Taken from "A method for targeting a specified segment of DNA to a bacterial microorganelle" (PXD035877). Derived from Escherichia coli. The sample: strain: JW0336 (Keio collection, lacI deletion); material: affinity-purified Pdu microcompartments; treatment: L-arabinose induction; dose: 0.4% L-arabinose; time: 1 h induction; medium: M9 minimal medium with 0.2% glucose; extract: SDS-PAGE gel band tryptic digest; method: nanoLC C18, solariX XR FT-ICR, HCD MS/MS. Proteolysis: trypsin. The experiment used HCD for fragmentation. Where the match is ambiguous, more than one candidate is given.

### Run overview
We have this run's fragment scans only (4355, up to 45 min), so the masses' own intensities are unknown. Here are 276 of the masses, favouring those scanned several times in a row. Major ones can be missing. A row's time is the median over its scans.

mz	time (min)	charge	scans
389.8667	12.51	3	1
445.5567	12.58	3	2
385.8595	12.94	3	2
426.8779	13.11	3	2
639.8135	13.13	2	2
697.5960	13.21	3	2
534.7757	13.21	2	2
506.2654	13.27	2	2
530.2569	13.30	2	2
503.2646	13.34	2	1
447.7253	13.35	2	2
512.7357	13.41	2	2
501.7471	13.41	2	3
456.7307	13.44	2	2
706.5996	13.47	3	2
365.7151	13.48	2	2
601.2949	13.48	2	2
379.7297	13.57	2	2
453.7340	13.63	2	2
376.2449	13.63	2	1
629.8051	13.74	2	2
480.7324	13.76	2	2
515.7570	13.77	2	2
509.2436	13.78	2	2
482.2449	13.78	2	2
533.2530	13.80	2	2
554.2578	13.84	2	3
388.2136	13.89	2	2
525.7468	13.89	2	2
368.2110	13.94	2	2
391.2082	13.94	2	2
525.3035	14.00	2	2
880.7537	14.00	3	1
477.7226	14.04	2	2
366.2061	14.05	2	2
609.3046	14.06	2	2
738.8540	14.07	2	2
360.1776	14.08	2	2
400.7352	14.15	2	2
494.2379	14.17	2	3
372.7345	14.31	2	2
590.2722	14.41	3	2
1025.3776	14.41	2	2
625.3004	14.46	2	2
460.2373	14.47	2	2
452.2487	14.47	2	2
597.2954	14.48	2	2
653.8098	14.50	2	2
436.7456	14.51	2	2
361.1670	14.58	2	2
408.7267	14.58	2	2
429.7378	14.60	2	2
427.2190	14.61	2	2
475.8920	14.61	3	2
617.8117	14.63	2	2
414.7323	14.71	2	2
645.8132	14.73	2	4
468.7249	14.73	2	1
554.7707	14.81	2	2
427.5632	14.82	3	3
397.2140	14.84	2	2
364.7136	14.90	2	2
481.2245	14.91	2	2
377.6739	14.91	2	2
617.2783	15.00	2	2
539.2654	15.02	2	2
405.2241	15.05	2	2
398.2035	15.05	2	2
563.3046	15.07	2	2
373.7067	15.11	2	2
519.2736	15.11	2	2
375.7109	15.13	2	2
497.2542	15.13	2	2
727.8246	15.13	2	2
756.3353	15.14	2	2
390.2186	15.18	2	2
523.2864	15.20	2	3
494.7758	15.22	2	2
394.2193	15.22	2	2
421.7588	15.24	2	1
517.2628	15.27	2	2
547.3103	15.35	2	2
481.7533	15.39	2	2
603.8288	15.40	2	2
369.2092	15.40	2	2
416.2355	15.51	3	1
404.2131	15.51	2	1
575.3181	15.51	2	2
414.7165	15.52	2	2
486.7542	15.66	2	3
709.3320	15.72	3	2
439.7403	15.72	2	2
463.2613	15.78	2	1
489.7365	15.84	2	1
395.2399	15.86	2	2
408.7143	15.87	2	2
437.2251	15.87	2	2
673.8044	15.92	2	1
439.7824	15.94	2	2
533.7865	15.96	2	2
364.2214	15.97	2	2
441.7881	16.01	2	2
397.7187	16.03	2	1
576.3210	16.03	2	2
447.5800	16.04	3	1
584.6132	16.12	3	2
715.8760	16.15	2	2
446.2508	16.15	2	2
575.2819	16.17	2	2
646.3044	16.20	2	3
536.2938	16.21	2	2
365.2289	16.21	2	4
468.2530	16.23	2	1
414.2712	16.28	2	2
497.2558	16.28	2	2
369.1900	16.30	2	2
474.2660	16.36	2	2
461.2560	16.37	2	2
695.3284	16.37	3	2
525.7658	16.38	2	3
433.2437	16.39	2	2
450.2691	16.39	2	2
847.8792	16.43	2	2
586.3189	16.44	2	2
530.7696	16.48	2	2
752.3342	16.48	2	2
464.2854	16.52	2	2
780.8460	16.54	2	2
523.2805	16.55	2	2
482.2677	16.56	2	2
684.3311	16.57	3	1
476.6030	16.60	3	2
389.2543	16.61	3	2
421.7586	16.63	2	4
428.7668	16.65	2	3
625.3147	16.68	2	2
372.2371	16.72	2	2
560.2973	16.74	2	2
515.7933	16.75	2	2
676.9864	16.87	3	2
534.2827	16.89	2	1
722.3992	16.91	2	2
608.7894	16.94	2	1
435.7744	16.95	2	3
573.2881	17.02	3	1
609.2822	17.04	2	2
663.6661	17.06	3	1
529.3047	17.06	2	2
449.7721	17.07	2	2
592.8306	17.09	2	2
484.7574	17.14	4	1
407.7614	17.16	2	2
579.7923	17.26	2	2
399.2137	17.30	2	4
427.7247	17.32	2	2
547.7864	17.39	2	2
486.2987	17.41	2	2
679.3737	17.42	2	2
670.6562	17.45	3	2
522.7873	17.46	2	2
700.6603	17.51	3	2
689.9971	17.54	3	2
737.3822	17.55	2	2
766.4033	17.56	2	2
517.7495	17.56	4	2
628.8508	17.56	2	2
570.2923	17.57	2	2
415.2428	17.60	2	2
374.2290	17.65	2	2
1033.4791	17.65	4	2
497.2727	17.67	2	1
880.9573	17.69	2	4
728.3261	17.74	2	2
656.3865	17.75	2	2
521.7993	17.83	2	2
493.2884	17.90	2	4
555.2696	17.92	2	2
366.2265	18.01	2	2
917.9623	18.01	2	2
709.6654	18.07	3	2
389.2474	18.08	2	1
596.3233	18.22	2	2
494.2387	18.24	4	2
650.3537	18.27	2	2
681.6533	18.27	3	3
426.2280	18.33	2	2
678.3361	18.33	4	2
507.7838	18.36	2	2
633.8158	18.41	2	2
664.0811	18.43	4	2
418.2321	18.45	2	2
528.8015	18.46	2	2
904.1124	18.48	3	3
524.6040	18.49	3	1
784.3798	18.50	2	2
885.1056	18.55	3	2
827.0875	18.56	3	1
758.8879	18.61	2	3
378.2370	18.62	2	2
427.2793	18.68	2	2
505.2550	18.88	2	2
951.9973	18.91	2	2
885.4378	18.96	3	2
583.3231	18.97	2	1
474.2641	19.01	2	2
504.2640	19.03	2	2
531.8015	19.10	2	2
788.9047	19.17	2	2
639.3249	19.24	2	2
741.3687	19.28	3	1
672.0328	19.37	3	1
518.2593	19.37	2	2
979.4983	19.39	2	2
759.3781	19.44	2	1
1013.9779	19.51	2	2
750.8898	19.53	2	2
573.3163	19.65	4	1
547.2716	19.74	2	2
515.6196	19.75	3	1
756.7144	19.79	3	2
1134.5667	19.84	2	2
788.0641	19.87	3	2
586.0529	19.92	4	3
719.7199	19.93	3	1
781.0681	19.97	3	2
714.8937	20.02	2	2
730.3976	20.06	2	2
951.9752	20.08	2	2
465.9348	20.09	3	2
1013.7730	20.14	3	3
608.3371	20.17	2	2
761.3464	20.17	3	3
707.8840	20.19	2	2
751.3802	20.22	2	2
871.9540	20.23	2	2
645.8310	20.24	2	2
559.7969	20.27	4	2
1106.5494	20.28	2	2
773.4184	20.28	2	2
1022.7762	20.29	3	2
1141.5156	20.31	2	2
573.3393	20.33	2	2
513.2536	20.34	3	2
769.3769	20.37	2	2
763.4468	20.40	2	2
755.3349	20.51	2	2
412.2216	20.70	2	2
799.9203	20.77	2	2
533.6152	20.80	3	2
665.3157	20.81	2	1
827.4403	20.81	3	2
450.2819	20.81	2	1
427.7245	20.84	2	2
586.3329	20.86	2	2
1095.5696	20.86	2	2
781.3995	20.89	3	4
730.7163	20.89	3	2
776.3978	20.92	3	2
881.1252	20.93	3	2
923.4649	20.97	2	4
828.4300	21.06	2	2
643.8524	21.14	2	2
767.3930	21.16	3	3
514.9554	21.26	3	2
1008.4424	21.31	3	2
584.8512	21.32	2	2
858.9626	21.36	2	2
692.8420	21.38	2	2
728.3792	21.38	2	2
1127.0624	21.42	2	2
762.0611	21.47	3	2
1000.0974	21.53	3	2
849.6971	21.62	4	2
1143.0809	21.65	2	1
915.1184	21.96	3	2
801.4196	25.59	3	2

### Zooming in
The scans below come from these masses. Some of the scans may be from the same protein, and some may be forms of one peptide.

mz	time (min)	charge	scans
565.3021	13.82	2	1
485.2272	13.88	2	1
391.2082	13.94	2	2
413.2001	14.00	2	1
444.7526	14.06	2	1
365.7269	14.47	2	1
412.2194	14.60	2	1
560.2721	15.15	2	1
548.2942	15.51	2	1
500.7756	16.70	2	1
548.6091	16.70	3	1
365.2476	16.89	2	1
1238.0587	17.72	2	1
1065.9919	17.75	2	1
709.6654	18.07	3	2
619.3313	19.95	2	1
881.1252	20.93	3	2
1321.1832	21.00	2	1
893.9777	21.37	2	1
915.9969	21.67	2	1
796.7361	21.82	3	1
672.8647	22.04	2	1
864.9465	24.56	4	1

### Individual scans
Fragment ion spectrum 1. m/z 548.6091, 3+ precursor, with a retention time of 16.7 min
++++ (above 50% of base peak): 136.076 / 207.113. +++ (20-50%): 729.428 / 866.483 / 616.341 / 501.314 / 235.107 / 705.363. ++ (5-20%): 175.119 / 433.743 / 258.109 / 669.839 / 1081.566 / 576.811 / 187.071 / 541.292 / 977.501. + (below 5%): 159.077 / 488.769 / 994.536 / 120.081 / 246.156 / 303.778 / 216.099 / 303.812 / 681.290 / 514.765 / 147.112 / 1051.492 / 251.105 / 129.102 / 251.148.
Candidate sequences:
#1 AYAGEASQHLDAALAR 99%
Protein: Fe(2+) transporter FeoB (feoB, P33650)
Identified fragments:
175.119  y1
246.156  y2
501.314  y5
616.341  y6
729.428  y7
866.483  y8
433.743  y8++
994.536  y9
1081.566  y10
541.292  y10++
576.811  y11++
669.839  y13++
705.363  y14++
235.107  b2
977.501  y9-NH3
488.769  y9-H2O++
207.113  a2
159.077  int AS
187.071  int GE
216.099  int SQ
251.148  int HL
258.109  int AGE
136.076  Y immonium

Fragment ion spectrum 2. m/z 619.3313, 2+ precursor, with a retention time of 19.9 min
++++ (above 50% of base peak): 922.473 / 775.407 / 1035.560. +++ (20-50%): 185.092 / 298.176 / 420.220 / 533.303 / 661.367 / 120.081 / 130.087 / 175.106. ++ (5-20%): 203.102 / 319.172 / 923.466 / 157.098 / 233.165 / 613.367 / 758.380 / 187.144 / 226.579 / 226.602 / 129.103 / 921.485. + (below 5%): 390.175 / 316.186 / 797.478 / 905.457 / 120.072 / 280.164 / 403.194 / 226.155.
Candidate sequences:
#1 TTLFNQLTGSR 99%
Protein: Fe(2+) transporter FeoB (feoB, P33650)
Identified fragments:
319.172  y3
420.220  y4
533.303  y5
661.367  y6
775.407  y7
922.473  y8
1035.560  y9
203.102  b2
316.186  b3
403.194  y4-NH3
758.380  y7-NH3
905.457  y8-NH3
185.092  b2-H2O
298.176  b3-H2O
175.106  a2
390.175  int FNQ
120.081  F immonium

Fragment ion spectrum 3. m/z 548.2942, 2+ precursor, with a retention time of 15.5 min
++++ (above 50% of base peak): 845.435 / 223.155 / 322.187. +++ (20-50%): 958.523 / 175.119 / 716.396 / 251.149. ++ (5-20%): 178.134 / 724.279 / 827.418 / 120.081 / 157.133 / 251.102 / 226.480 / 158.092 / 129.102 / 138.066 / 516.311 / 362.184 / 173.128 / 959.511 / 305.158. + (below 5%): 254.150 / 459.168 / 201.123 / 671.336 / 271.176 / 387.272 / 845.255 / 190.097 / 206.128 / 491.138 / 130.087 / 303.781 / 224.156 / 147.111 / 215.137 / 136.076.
Candidate sequences:
#1 HIEAEEVLR 99%
Protein: Arabinose-proton symporter (araE, P0AE25)
Identified fragments:
175.119  y1
387.272  y3
516.311  y4
716.396  y6
845.435  y7
958.523  y8
251.149  b2
158.092  y1-NH3
271.176  y2-NH3
827.418  y7-H2O
362.184  b3-H2O
223.155  a2
224.156  a2 iso1

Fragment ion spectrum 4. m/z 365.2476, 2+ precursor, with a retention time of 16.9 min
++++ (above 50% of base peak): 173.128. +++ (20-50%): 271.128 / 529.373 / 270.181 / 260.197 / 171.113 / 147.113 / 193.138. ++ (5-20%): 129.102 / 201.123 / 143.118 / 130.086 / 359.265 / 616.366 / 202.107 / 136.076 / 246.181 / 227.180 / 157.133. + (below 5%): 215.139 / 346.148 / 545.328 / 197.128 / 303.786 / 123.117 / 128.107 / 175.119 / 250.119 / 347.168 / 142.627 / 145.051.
Candidate sequences:
#1 SLAVVIK 90%
Protein: PEP-dependent dihydroxyacetone kinase, phosphoryl donor subunit DhaM (dhaM, P37349)
Identified fragments:
147.113  y1
260.197  y2
359.265  y3
529.373  y5
201.123  b2
129.102  y1-H2O
130.086  y1-NH3
173.128  a2
143.118  int AV-CO
171.113  int AV
270.181  int AVV

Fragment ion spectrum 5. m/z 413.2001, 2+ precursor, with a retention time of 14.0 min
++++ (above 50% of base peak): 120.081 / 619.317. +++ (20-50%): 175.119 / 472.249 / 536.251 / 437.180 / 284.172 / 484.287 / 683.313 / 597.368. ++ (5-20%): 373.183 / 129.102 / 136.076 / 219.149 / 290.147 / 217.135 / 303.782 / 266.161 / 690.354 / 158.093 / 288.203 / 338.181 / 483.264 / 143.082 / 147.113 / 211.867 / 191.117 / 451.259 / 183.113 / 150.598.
Candidate sequences:
#1 AAFVM[+15.9949]DR 98%
Protein: Fe(2+) transporter FeoB (feoB, P33650)
Identified fragments:
175.119  y1
437.180  y3
683.313  y5
143.082  b2
290.147  b3
536.251  b5
158.093  y1-NH3
373.183  y3-CH4SO
472.249  y4-CH4SO
619.317  y5-CH4SO
690.354  y6-CH4SO
120.081  F immonium

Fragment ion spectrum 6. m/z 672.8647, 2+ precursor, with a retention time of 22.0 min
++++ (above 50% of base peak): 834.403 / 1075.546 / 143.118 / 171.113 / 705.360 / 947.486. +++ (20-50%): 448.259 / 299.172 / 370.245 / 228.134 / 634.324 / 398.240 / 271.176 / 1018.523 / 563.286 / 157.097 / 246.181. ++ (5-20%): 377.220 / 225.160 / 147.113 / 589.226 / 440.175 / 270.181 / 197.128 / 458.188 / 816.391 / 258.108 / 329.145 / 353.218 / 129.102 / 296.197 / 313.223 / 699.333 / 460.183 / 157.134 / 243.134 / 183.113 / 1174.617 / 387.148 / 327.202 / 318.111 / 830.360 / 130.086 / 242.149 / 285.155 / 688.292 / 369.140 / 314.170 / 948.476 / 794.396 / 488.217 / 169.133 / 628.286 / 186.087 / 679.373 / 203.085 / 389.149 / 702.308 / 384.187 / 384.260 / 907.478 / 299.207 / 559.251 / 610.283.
Candidate sequences: unknown

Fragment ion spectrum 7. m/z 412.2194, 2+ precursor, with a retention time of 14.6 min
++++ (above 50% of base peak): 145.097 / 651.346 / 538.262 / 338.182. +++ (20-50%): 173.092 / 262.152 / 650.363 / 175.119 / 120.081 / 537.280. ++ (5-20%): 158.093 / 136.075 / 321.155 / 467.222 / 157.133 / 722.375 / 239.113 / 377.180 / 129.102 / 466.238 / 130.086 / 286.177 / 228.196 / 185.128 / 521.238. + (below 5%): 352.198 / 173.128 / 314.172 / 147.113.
Candidate sequences:
#1 TALAQ[+0.9840]YR 98%
Protein: ATP synthase subunit alpha (atpA, P0ABB2)
Identified fragments:
175.119  y1
338.182  y2
467.222  y3
538.262  y4
651.346  y5
173.092  b2
286.177  b3
158.093  y1-NH3
321.155  y2-NH3
521.238  y4-NH3
145.097  a2
157.133  int AL-CO
185.128  int AL
314.172  int LAQ[+0.9840]
136.075  Y immonium

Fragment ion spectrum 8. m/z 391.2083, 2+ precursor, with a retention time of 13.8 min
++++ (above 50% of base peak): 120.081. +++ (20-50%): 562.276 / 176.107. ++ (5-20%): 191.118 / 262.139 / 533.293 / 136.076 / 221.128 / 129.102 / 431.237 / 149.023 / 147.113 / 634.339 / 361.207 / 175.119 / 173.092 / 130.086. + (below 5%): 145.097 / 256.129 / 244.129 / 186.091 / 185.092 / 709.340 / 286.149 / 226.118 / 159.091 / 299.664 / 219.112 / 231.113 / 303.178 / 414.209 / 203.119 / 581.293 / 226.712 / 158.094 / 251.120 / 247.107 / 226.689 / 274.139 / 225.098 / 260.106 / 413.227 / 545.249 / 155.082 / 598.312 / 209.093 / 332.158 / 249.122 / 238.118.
Candidate sequences:
#1 FTTAVDK 98%
Protein: Fe(2+) transporter FeoB (feoB, P33650)
Identified fragments:
147.113  y1
262.139  y2
361.207  y3
533.293  y5
634.339  y6
249.122  b2
129.102  y1-H2O
130.086  y1-NH3
244.129  y2-H2O
231.113  b2-H2O
332.158  b3-H2O
221.128  a2
145.097  int TA-CO
155.082  int TA-H2O
173.092  int TA
256.129  int TTA-H2O
274.139  int TTA
120.081  F immonium

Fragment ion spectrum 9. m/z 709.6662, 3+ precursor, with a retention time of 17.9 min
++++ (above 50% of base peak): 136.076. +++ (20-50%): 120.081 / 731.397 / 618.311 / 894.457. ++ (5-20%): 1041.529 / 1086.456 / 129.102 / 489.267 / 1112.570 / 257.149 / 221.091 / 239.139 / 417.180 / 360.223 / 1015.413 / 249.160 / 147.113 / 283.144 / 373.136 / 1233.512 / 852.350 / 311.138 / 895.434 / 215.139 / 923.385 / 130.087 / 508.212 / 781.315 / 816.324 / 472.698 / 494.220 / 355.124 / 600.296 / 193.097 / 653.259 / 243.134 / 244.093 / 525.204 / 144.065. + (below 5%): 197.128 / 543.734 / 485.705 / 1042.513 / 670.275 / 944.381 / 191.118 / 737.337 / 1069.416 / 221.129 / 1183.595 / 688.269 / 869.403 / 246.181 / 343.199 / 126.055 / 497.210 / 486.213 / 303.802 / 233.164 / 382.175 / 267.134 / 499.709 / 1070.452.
Candidate sequences:
#1 YGENSHQQAAFYIEENVK 99%
Protein: Bifunctional purine biosynthesis protein PurH (purH, P15639)
Identified fragments:
147.113  y1
246.181  y2
360.223  y3
489.267  y4
618.311  y5
731.397  y6
894.457  y7
1041.529  y8
1112.570  y9
1183.595  y10
221.091  b2
688.269  b6
816.324  b7
944.381  b8
472.698  b8++
1015.413  b9
508.212  b9++
1086.456  b10
543.734  b10++
1233.512  b11
129.102  y1-H2O
130.087  y1-NH3
343.199  y3-NH3
600.296  y5-H2O
499.709  b9-NH3++
1069.416  b10-NH3
193.097  a2
215.139  int IE-CO
243.134  int IE
244.093  int EN
283.144  int FY-CO
311.138  int FY
355.124  int EEN-H2O
373.136  int EEN
382.175  int AFY
120.081  F immonium
136.076  Y immonium

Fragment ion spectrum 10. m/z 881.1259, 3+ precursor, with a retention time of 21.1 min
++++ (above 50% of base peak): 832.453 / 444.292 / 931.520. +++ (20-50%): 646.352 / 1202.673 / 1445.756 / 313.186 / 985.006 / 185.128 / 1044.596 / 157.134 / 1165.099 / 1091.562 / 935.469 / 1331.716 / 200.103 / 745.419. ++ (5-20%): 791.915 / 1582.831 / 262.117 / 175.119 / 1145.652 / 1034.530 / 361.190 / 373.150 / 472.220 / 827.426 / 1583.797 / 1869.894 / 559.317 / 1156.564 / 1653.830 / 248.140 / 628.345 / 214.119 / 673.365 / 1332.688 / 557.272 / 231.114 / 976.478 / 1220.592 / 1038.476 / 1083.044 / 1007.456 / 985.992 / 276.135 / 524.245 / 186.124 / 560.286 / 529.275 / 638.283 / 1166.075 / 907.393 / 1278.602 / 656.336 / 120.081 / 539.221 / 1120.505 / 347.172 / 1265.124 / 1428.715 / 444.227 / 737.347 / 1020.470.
Candidate sequences:
#1 IAQFNVVSEAHNEGTIVSVSDGVIR 99%
Protein: ATP synthase subunit alpha (atpA, P0ABB2)
Identified fragments:
175.119  y1
444.292  y4
559.317  y5
646.352  y6
745.419  y7
832.453  y8
931.520  y9
1044.596  y10
1145.652  y11
1202.673  y12
1331.716  y13
1445.756  y14
1582.831  y15
791.915  y15++
1653.830  y16
827.426  y16++
935.469  y18++
985.006  y19++
1034.530  y20++
1091.562  y21++
1165.099  y22++
185.128  b2
313.186  b3
673.365  b6
628.345  y6-H2O
1428.715  y14-NH3
976.478  y19-NH3++
1083.044  y21-NH3++
1156.564  y22-NH3++
1220.592  y23-NH3++
557.272  b5-NH3
656.336  b6-NH3
157.134  a2
186.124  int NV-CO
200.103  int AQ
214.119  int NV
248.140  int QF-CO
262.117  int FN
276.135  int QF
347.172  int AQF
120.081  F immonium

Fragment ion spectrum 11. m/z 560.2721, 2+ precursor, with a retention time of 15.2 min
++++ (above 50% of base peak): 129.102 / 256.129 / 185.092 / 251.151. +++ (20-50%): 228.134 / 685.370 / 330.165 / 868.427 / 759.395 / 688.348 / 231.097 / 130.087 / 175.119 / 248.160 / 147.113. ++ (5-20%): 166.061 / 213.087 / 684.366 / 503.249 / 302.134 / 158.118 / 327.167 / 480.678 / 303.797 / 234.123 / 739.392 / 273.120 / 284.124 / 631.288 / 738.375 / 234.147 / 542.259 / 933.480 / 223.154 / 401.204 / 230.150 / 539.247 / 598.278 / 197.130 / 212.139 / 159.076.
Candidate sequences: no confident match

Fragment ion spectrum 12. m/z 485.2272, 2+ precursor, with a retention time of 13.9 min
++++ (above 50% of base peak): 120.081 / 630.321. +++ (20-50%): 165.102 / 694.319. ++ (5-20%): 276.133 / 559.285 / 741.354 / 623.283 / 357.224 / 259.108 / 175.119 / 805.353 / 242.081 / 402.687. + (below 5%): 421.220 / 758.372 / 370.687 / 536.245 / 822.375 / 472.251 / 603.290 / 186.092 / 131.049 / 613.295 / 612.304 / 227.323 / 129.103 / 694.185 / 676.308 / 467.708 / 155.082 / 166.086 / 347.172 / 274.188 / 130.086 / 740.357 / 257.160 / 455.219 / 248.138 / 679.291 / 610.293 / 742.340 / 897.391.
Candidate sequences:
#1 FQASDM[+15.9949]VR 99%
Protein: Elongation factor 4 (lepA, P60787)
Identified fragments:
175.119  y1
274.188  y2
421.220  y3
536.245  y4
623.283  y5
694.319  y6
822.375  y7
276.133  b2
347.172  b3
257.160  y2-NH3
357.224  y3-CH4SO
472.251  y4-CH4SO
559.285  y5-CH4SO
630.321  y6-CH4SO
676.308  y6-H2O
805.353  y7-NH3
402.687  y7-H2O++
259.108  b2-NH3
248.138  a2
120.081  F immonium

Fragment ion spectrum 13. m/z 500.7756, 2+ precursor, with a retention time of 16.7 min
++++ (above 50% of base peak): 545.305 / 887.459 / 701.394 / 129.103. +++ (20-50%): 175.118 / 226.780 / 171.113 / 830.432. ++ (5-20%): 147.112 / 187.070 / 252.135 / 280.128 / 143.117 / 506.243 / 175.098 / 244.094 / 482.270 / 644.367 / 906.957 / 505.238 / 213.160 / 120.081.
Candidate sequences:
#1 LGEGVGELAR 99%
Protein: PEP-dependent dihydroxyacetone kinase, phosphoryl donor subunit DhaM (dhaM, P37349)
Identified fragments:
175.118  y1
545.305  y5
644.367  y6
701.394  y7
830.432  y8
887.459  y9
171.113  b2
143.117  a2
187.070  int GE
244.094  int GEG

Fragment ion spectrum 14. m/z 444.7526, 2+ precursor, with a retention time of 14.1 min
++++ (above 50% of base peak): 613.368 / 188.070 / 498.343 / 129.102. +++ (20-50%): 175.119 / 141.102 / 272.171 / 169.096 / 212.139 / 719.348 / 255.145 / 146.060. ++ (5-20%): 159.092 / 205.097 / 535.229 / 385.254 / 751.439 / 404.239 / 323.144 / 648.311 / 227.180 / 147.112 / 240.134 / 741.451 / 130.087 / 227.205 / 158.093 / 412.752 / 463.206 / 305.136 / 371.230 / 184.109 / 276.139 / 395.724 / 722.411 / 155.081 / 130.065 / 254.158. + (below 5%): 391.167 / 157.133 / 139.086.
Candidate sequences:
#1 M[+15.9949]KDLIPR 99%
Protein: Elongation factor 4 (lepA, P60787)
Identified fragments:
175.119  y1
272.171  y2
385.254  y3
498.343  y4
613.368  y5
741.451  y6
371.230  y6++
276.139  b2
391.167  b3
158.093  y1-NH3
255.145  y2-NH3
212.139  b2-CH4SO
412.752  prec-CH4SO++

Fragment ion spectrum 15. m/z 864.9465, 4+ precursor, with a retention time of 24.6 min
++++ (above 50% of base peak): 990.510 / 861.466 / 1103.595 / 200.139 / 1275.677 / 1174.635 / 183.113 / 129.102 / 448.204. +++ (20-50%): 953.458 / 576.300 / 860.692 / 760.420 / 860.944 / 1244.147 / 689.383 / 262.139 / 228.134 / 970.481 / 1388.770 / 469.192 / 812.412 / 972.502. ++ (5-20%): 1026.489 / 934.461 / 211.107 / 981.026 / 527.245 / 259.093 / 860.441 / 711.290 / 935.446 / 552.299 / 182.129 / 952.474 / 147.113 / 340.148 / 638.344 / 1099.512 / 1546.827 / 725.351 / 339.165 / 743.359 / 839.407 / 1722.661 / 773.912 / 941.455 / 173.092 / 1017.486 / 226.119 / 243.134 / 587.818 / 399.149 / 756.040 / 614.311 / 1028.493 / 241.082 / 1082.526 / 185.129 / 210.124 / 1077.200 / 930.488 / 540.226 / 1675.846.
Candidate sequences: no reliable match

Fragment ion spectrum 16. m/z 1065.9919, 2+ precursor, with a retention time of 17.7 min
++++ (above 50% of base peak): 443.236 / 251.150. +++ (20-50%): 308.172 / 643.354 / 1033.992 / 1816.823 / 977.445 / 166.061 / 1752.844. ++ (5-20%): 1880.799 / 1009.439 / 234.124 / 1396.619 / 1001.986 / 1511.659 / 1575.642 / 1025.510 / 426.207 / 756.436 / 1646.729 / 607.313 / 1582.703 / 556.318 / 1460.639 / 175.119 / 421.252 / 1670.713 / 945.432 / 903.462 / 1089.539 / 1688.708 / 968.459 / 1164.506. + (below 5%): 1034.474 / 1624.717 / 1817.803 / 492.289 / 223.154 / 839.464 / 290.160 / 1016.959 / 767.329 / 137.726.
Candidate sequences:
#1 IHGLADC[+57.0215]M[+15.9949]QGEM[+15.9949]ISLPGNR 99%
Protein: ATP synthase subunit alpha (atpA, P0ABB2)
Identified fragments:
175.119  y1
443.236  y4
556.318  y5
643.354  y6
756.436  y7
903.462  y8
1089.539  y10
1880.799  y17
1009.439  y18++
251.150  b2
308.172  b3
421.252  b4
492.289  b5
607.313  b6
1575.642  b14
426.207  y4-NH3
839.464  y8-CH4SO
1646.729  y15-CH4SO
1816.823  y17-CH4SO
977.445  y18-CH4SO++
290.160  b3-H2O
1164.506  b11-CH4SO
1511.659  b14-CH4SO
1670.713  b15-H2O
223.154  a2
1033.992  prec-CH4SO++

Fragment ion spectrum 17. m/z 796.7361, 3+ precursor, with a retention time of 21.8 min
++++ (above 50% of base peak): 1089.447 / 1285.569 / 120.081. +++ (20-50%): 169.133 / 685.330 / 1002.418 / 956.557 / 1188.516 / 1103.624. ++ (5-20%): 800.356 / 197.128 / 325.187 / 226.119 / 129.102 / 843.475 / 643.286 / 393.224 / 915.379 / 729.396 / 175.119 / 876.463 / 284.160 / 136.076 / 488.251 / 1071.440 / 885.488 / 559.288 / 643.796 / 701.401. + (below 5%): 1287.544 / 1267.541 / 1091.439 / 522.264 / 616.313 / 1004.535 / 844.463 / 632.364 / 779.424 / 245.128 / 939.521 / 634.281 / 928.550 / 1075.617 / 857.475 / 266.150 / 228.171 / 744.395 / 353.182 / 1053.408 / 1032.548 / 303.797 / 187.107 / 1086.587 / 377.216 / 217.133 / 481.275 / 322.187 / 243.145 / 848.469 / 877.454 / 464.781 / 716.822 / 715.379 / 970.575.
Candidate sequences:
#1 VKPQVYAGLFPVSSDDYEAFR 99%
Protein: Elongation factor 4 (lepA, P60787)
Identified fragments:
175.119  y1
322.187  y2
393.224  y3
522.264  y4
685.330  y5
800.356  y6
915.379  y7
1002.418  y8
1089.447  y9
1188.516  y10
1285.569  y11
643.286  y11++
716.822  y12++
228.171  b2
843.475  b8
956.557  b9
1103.624  b10
1071.440  y9-H2O
634.281  y11-H2O++
939.521  b9-NH3
169.133  int PV-CO
187.107  int VS
197.128  int PV
217.133  int FP-CO
226.119  int PQ
245.128  int FP
266.150  int PVS-H2O
284.160  int PVS
325.187  int PQV
488.251  int PQVY
559.288  int PQVYA
616.313  int PQVYAG
120.081  F immonium
136.076  Y immonium

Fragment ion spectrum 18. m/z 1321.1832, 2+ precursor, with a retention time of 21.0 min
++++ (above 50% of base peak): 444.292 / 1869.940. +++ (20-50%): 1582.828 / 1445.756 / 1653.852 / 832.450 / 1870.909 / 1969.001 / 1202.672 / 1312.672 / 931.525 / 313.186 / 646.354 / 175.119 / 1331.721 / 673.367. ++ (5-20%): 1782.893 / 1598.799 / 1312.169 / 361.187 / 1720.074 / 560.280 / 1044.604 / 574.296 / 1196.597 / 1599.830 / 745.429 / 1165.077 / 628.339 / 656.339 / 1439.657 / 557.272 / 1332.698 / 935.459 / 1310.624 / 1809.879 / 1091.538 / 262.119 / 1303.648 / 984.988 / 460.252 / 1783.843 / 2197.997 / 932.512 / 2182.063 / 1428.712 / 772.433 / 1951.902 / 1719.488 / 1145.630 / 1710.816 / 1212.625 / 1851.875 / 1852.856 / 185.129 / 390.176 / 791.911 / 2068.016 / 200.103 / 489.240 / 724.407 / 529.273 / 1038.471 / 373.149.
The same neutral mass as scan 10, in a different charge state and at about the same time. Shared peaks include that scan's y14, y15, y15++, y16, y18++, y19++, y21++ and y22++.
Candidate sequences:
#1 IAQFNVVSEAHNEGTIVSVSDGVIR 99%
Protein: ATP synthase subunit alpha (atpA, P0ABB2)
Identified fragments:
175.119  y1
444.292  y4
646.354  y6
745.429  y7
832.450  y8
931.525  y9
1044.604  y10
1145.630  y11
1202.672  y12
1331.721  y13
1445.756  y14
1582.828  y15
791.911  y15++
1653.852  y16
1782.893  y17
1869.940  y18
935.459  y18++
1969.001  y19
984.988  y19++
1091.538  y21++
1165.077  y22++
185.129  b2
313.186  b3
460.252  b4
574.296  b5
673.367  b6
772.433  b7
1196.597  b11
1310.624  b12
1710.816  b16
1809.879  b17
628.339  y6-H2O
1428.712  y14-NH3
557.272  b5-NH3
656.339  b6-NH3
1312.169  prec-H2O++
1312.672  prec-NH3++
200.103  int AQ
262.119  int FN
361.187  int FNV
390.176  int QFN

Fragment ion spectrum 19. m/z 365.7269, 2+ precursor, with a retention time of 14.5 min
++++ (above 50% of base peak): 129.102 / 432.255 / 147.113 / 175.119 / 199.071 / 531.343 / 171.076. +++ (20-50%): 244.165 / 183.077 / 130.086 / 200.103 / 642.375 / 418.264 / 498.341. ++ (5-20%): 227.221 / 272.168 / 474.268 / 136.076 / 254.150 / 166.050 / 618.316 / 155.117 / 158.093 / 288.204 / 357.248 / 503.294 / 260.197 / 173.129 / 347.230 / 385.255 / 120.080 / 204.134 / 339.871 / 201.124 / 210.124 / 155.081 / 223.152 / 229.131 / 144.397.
Candidate sequences:
#1 AQLASLK 98%
Protein: Enterobactin synthase component E (entE, Q8XBV3)
Identified fragments:
147.113  y1
260.197  y2
347.230  y3
418.264  y4
200.103  b2
129.102  y1-H2O
130.086  y1-NH3
201.124  y4-NH3++
183.077  b2-NH3

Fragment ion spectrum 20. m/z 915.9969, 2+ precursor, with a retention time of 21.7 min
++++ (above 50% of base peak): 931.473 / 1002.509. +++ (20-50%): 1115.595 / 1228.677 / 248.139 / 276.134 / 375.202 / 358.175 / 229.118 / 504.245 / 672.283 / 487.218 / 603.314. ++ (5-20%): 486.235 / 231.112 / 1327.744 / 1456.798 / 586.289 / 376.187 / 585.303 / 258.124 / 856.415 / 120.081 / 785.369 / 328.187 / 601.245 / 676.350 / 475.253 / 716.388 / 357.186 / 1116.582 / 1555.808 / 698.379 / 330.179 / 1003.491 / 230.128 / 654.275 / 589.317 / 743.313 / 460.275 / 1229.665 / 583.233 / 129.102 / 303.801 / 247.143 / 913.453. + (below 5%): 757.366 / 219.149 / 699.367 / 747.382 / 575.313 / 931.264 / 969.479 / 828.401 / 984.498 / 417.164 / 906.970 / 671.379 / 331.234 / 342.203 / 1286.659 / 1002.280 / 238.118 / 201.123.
Candidate sequences:
#1 QFVEVIIAPSASEEALK 99%
Protein: Bifunctional purine biosynthesis protein PurH (purH, P15639)
Identified fragments:
331.234  y3
460.275  y4
589.317  y5
676.350  y6
747.382  y7
931.473  y9
1002.509  y10
1115.595  y11
1228.677  y12
1327.744  y13
1456.798  y14
276.134  b2
375.202  b3
504.245  b4
603.314  b5
129.102  y1-H2O
913.453  y9-H2O
984.498  y10-H2O
258.124  b2-H2O
358.175  b3-NH3
486.235  b4-H2O
487.218  b4-NH3
585.303  b5-H2O
586.289  b5-NH3
698.379  b6-H2O
699.367  b6-NH3
248.139  a2
201.123  int VE-CO
219.149  int FV-CO
229.118  int VE
247.143  int FV
328.187  int VEV
342.203  int EVI
376.187  int FVE
417.164  int ASEE
475.253  int FVEV
601.245  int PSASEE
120.081  F immonium

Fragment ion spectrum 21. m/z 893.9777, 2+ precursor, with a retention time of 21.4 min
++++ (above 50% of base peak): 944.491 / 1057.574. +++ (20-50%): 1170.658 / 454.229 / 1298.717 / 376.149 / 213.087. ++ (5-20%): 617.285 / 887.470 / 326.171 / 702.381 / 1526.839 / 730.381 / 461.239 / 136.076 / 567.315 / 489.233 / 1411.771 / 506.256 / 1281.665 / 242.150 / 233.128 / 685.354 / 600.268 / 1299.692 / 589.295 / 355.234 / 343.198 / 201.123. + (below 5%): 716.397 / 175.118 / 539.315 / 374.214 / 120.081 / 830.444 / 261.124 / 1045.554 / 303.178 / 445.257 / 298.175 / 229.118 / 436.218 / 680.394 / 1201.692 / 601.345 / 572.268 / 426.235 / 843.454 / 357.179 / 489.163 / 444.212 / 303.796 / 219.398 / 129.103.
Candidate sequences:
#1 YPDLQIIGGNVATAAGAR 99%
Protein: Inosine-5'-monophosphate dehydrogenase (guaB, P0ADG8)
Identified fragments:
175.118  y1
303.178  y3
374.214  y4
445.257  y5
716.397  y8
830.444  y9
887.470  y10
944.491  y11
1057.574  y12
1170.658  y13
1298.717  y14
1526.839  y16
261.124  b2
376.149  b3
489.233  b4
617.285  b5
730.381  b6
843.454  b7
600.268  b5-NH3
233.128  a2
461.239  a4
589.295  a5
702.381  a6
201.123  int DL-CO
213.087  int PD
229.118  int DL
242.150  int LQ
326.171  int PDL
343.198  int VATA
355.234  int LQI
357.179  int DLQ
454.229  int PDLQ
567.315  int PDLQI
680.394  int PDLQII
136.076  Y immonium

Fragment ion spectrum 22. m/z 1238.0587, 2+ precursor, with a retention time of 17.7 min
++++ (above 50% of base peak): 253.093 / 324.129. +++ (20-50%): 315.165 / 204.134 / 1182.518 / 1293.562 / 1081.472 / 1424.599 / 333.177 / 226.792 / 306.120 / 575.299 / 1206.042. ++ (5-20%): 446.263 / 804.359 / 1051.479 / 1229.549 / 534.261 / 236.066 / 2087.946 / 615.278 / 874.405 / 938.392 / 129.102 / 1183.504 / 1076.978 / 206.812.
Candidate sequences:
#1 DHAPLM[+15.9949]QEINQTGGYNDEIEGK 99%
Protein: ATP synthase subunit alpha (atpA, P0ABB2)
Identified fragments:
204.134  y2
333.177  y3
446.263  y4
575.299  y5
804.359  y7
1081.472  y10
1182.518  y11
1424.599  y13
253.093  b2
324.129  b3
534.261  b5
938.392  b8
1051.479  b9
129.102  y1-H2O
315.165  y3-H2O
1293.562  y12-NH3
306.120  b3-H2O
874.405  b8-CH4SO
1229.549  prec-NH3++
615.278  int PLM[+15.9949]QE

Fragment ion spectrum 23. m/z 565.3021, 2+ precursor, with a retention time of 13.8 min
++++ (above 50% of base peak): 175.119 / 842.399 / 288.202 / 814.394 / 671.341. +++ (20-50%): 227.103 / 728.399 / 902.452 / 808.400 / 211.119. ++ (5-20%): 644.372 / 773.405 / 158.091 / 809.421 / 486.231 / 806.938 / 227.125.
Candidate sequences:
#1 AREELNEIR 99%
Protein: Arabinose-proton symporter (araE, P0AE25)
Identified fragments:
175.119  y1
288.202  y2
644.372  y5
773.405  y6
902.452  y7
486.231  b4
842.399  b7
158.091  y1-NH3
211.119  b2-NH3

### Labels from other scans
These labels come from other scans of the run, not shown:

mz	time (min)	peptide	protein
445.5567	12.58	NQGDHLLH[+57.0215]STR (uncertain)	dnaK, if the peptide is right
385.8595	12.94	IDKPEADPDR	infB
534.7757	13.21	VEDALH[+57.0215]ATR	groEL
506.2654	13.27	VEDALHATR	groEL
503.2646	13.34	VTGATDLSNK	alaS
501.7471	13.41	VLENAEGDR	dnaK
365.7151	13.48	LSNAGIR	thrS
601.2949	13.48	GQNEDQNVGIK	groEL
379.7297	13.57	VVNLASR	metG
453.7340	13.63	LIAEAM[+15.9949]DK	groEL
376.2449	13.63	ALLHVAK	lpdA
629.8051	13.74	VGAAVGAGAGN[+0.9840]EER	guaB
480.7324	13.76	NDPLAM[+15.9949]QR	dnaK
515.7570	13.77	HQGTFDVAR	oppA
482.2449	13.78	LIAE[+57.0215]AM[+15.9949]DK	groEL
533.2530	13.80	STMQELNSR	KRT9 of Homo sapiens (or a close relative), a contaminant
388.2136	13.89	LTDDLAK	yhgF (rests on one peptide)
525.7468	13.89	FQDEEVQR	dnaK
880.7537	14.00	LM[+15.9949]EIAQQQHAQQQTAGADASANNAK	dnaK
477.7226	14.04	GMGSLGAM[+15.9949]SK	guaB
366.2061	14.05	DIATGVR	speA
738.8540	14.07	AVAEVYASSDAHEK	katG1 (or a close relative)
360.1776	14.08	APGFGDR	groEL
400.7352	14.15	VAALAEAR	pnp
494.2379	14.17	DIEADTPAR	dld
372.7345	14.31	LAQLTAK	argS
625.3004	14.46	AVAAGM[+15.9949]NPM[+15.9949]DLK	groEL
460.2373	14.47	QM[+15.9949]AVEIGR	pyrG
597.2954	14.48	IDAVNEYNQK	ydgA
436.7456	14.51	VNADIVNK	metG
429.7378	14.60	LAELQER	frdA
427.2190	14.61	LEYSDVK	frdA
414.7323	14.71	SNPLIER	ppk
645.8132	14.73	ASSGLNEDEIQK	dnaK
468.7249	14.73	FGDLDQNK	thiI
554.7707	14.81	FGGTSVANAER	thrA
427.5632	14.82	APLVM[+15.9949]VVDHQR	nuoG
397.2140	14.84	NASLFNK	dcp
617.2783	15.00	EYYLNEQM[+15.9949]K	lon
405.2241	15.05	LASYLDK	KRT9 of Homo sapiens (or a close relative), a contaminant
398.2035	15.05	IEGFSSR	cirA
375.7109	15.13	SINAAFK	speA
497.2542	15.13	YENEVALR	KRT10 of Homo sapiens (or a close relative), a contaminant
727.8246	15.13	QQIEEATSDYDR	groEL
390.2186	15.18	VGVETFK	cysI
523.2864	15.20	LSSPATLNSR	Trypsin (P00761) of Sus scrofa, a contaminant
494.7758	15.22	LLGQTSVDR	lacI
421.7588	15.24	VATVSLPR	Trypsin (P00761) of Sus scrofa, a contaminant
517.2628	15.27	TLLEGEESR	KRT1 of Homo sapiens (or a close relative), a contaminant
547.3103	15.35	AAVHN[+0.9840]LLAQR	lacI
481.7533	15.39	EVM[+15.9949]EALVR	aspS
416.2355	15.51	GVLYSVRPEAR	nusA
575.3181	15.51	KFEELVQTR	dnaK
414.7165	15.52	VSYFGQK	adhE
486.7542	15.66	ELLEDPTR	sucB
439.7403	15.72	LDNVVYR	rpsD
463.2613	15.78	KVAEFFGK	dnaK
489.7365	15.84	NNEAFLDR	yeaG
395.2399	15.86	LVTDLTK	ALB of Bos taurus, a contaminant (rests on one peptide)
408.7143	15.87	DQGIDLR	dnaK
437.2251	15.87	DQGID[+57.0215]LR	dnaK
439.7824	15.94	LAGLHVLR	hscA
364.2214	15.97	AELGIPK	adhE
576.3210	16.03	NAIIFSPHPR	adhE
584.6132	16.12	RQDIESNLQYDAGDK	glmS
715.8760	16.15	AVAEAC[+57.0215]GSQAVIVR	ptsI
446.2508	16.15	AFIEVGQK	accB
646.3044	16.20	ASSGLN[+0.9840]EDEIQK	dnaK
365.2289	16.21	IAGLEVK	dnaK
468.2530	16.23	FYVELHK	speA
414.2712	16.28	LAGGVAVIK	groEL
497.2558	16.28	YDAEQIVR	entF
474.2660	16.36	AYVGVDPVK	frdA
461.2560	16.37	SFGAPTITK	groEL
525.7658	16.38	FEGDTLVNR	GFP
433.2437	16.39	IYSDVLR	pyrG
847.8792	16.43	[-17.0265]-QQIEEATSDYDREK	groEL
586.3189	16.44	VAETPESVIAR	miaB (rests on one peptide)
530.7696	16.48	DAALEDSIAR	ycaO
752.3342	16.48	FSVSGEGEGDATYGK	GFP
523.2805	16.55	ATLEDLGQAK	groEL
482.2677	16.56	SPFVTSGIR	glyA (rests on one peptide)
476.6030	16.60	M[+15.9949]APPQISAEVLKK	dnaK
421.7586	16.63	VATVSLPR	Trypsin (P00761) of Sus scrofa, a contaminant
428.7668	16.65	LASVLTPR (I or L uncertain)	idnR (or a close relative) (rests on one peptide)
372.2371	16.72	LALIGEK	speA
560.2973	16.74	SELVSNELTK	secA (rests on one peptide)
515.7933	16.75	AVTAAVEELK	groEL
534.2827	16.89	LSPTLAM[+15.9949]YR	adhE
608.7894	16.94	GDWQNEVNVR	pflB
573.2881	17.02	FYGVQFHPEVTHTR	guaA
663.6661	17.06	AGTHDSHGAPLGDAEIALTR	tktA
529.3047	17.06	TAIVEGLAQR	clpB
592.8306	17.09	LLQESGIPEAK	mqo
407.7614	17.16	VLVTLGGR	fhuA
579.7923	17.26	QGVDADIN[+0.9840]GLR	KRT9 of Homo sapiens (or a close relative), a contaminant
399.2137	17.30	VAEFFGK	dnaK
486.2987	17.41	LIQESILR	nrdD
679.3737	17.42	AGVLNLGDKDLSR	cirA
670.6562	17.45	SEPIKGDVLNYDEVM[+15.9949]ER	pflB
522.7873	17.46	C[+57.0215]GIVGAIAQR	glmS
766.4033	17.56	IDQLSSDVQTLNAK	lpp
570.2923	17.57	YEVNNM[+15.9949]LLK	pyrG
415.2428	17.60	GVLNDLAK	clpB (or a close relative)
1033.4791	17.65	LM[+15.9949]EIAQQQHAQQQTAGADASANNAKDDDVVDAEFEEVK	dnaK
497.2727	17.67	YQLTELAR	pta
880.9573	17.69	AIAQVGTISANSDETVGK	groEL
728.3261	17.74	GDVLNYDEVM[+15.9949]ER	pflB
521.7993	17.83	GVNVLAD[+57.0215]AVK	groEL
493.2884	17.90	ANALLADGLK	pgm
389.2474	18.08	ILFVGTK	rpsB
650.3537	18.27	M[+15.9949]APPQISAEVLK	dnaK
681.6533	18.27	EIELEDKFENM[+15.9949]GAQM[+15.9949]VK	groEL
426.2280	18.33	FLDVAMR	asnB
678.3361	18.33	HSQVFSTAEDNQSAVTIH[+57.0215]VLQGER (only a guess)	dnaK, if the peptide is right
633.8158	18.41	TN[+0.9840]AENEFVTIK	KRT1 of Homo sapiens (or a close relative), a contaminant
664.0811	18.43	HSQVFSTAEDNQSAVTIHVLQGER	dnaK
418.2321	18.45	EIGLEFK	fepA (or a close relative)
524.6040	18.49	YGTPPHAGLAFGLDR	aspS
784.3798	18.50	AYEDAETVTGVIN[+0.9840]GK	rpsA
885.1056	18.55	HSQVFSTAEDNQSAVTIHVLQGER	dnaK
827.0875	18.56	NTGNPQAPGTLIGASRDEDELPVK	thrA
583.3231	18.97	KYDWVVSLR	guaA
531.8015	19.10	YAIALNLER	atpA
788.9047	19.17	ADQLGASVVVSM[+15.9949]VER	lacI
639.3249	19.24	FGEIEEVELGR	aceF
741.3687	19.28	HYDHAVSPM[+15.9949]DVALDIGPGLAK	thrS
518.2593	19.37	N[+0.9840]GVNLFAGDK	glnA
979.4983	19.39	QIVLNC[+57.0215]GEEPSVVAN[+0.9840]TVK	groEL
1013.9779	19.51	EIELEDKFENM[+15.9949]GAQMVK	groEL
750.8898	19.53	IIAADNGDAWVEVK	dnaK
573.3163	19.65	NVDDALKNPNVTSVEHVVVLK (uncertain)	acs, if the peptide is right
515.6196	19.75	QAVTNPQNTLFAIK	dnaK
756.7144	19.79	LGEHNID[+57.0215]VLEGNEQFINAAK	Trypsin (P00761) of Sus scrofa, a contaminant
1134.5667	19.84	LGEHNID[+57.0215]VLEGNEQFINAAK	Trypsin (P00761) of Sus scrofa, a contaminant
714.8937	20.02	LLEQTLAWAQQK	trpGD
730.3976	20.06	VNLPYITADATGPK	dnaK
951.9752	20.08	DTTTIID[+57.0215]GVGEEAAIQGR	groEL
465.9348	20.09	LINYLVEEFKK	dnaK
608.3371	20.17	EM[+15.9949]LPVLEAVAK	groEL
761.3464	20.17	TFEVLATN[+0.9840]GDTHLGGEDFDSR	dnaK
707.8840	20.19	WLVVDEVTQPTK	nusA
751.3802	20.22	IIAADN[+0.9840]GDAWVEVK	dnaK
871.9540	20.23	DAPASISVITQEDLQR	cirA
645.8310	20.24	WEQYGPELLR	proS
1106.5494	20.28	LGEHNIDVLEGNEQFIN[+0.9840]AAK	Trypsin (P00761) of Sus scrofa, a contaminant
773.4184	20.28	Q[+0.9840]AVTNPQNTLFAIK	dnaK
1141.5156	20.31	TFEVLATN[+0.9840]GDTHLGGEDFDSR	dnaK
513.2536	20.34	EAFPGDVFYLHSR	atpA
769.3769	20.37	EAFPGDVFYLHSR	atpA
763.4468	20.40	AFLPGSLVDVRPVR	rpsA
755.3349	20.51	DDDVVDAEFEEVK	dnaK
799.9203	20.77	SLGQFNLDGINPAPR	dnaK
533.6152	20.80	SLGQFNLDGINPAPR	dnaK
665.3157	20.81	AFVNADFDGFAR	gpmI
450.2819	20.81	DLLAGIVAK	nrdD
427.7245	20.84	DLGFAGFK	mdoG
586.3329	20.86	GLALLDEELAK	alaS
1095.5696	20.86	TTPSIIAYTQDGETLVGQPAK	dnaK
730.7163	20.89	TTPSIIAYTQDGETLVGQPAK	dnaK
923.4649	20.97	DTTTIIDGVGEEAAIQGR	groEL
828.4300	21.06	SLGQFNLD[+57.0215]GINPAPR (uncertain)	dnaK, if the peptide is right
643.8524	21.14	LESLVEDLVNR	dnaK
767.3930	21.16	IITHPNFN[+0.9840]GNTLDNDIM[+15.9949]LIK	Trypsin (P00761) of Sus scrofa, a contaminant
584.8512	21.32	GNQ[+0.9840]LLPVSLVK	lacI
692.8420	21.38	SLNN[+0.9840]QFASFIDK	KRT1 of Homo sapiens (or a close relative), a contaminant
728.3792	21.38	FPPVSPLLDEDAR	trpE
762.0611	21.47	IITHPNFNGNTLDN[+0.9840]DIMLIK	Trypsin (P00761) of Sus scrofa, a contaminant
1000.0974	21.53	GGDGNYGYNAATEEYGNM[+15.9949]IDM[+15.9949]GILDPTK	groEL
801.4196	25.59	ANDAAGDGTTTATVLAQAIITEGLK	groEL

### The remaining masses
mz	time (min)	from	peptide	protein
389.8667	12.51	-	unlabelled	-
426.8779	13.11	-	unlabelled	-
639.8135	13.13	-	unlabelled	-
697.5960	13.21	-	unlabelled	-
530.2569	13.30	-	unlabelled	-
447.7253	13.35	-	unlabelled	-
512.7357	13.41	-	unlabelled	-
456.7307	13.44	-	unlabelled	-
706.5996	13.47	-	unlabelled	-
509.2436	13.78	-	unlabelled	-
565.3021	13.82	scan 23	AREELNEIR	araE
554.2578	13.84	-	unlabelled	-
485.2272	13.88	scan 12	FQASDM[+15.9949]VR	lepA
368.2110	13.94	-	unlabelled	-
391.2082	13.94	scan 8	FTTAVDK	feoB
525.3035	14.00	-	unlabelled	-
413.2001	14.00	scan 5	AAFVM[+15.9949]DR	feoB
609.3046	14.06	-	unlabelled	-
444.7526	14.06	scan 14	M[+15.9949]KDLIPR	lepA
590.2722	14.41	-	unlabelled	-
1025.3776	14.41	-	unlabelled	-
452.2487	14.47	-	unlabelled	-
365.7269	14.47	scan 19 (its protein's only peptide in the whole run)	AQLASLK	entE (rests on one peptide)
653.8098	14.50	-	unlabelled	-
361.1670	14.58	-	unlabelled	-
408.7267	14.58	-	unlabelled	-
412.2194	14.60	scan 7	TALAQ[+0.9840]YR	atpA
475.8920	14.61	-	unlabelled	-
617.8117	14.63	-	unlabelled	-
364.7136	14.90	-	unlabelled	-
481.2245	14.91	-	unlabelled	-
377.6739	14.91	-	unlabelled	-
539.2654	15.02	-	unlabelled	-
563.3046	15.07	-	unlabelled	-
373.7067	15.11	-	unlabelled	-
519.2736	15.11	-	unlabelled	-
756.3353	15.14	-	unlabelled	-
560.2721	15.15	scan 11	unlabelled	-
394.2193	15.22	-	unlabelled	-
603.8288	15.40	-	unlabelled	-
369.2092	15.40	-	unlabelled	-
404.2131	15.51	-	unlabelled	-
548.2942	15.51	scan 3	HIEAEEVLR	araE
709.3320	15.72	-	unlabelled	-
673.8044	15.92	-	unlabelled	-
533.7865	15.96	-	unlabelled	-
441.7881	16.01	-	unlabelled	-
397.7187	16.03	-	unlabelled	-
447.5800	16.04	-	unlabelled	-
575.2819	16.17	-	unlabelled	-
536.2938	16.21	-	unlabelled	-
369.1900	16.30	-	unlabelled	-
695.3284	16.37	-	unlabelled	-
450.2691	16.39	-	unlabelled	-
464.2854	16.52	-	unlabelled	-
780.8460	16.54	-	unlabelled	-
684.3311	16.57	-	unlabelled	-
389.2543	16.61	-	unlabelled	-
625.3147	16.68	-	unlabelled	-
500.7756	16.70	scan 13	LGEGVGELAR	dhaM
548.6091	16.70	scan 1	AYAGEASQHLDAALAR	feoB
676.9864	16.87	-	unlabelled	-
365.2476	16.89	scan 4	SLAVVIK	dhaM
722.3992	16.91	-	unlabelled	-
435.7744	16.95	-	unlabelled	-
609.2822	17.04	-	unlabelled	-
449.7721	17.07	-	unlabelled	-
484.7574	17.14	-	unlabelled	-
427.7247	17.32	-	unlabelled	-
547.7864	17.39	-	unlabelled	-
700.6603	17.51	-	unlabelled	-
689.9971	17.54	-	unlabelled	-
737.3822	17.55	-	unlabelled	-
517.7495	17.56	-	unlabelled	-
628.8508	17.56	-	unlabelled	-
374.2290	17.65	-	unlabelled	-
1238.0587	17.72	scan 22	DHAPLM[+15.9949]QEINQTGGYNDEIEGK	atpA
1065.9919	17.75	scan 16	IHGLADC[+57.0215]M[+15.9949]QGEM[+15.9949]ISLPGNR	atpA
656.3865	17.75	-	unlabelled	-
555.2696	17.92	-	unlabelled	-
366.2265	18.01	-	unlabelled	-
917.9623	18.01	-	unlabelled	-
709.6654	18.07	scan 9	YGENSHQQAAFYIEENVK	purH
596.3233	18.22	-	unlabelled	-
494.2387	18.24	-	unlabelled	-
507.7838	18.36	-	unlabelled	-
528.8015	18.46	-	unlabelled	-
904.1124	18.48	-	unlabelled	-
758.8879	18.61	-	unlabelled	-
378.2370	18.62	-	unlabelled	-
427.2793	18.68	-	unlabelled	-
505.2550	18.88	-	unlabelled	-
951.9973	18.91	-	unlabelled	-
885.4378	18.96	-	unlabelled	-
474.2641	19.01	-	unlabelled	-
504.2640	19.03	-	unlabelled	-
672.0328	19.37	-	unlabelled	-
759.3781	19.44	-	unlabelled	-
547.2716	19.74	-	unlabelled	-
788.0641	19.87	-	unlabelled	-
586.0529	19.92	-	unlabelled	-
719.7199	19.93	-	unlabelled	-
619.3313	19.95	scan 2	TTLFNQLTGSR	feoB
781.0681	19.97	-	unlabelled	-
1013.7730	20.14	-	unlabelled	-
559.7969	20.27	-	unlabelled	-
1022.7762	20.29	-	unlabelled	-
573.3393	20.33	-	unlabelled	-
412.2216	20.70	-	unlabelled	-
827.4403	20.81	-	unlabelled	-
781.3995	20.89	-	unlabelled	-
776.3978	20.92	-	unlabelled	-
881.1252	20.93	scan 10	IAQFNVVSEAHNEGTIVSVSDGVIR	atpA
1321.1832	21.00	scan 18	IAQFNVVSEAHNEGTIVSVSDGVIR	atpA
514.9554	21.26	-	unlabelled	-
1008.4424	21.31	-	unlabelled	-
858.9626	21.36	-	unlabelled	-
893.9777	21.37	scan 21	YPDLQIIGGNVATAAGAR	guaB
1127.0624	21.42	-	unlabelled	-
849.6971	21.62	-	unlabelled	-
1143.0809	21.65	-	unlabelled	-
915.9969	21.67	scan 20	QFVEVIIAPSASEEALK	purH
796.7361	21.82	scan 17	VKPQVYAGLFPVSSDDYEAFR	lepA
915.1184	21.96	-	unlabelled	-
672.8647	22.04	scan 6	unlabelled	-
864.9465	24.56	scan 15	unlabelled	-

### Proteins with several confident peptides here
- Scans 1, 2, 5 and 8: 4 peptides of Fe(2+) transporter FeoB (feoB, P33650). These scans cover residues 17-27, 217-232, 270-276 and 376-382 of its 773 residues.
- Scans 3 and 23: 2 peptides of Arabinose-proton symporter (araE, P0AE25). These scans cover residues 211-219 and 228-236 of its 472 residues.
- Scans 4 and 13: 2 peptides of PEP-dependent dihydroxyacetone kinase, phosphoryl donor subunit DhaM (dhaM, P37349). These scans cover residues 13-22 and 157-163 of its 472 residues.
- Scans 7, 10, 16, 18 and 22: 4 peptides of ATP synthase subunit alpha (atpA, P0ABB2). These scans cover residues 16-59, 395-401 and 478-499 of its 513 residues.
- Scans 9 and 20: 2 peptides of Bifunctional purine biosynthesis protein PurH (purH, P15639). These scans cover residues 228-245 and 338-354 of its 529 residues.
- Scans 12, 14 and 17: 3 peptides of Elongation factor 4 (lepA, P60787). These scans cover residues 291-311, 475-482 and 515-521 of its 599 residues.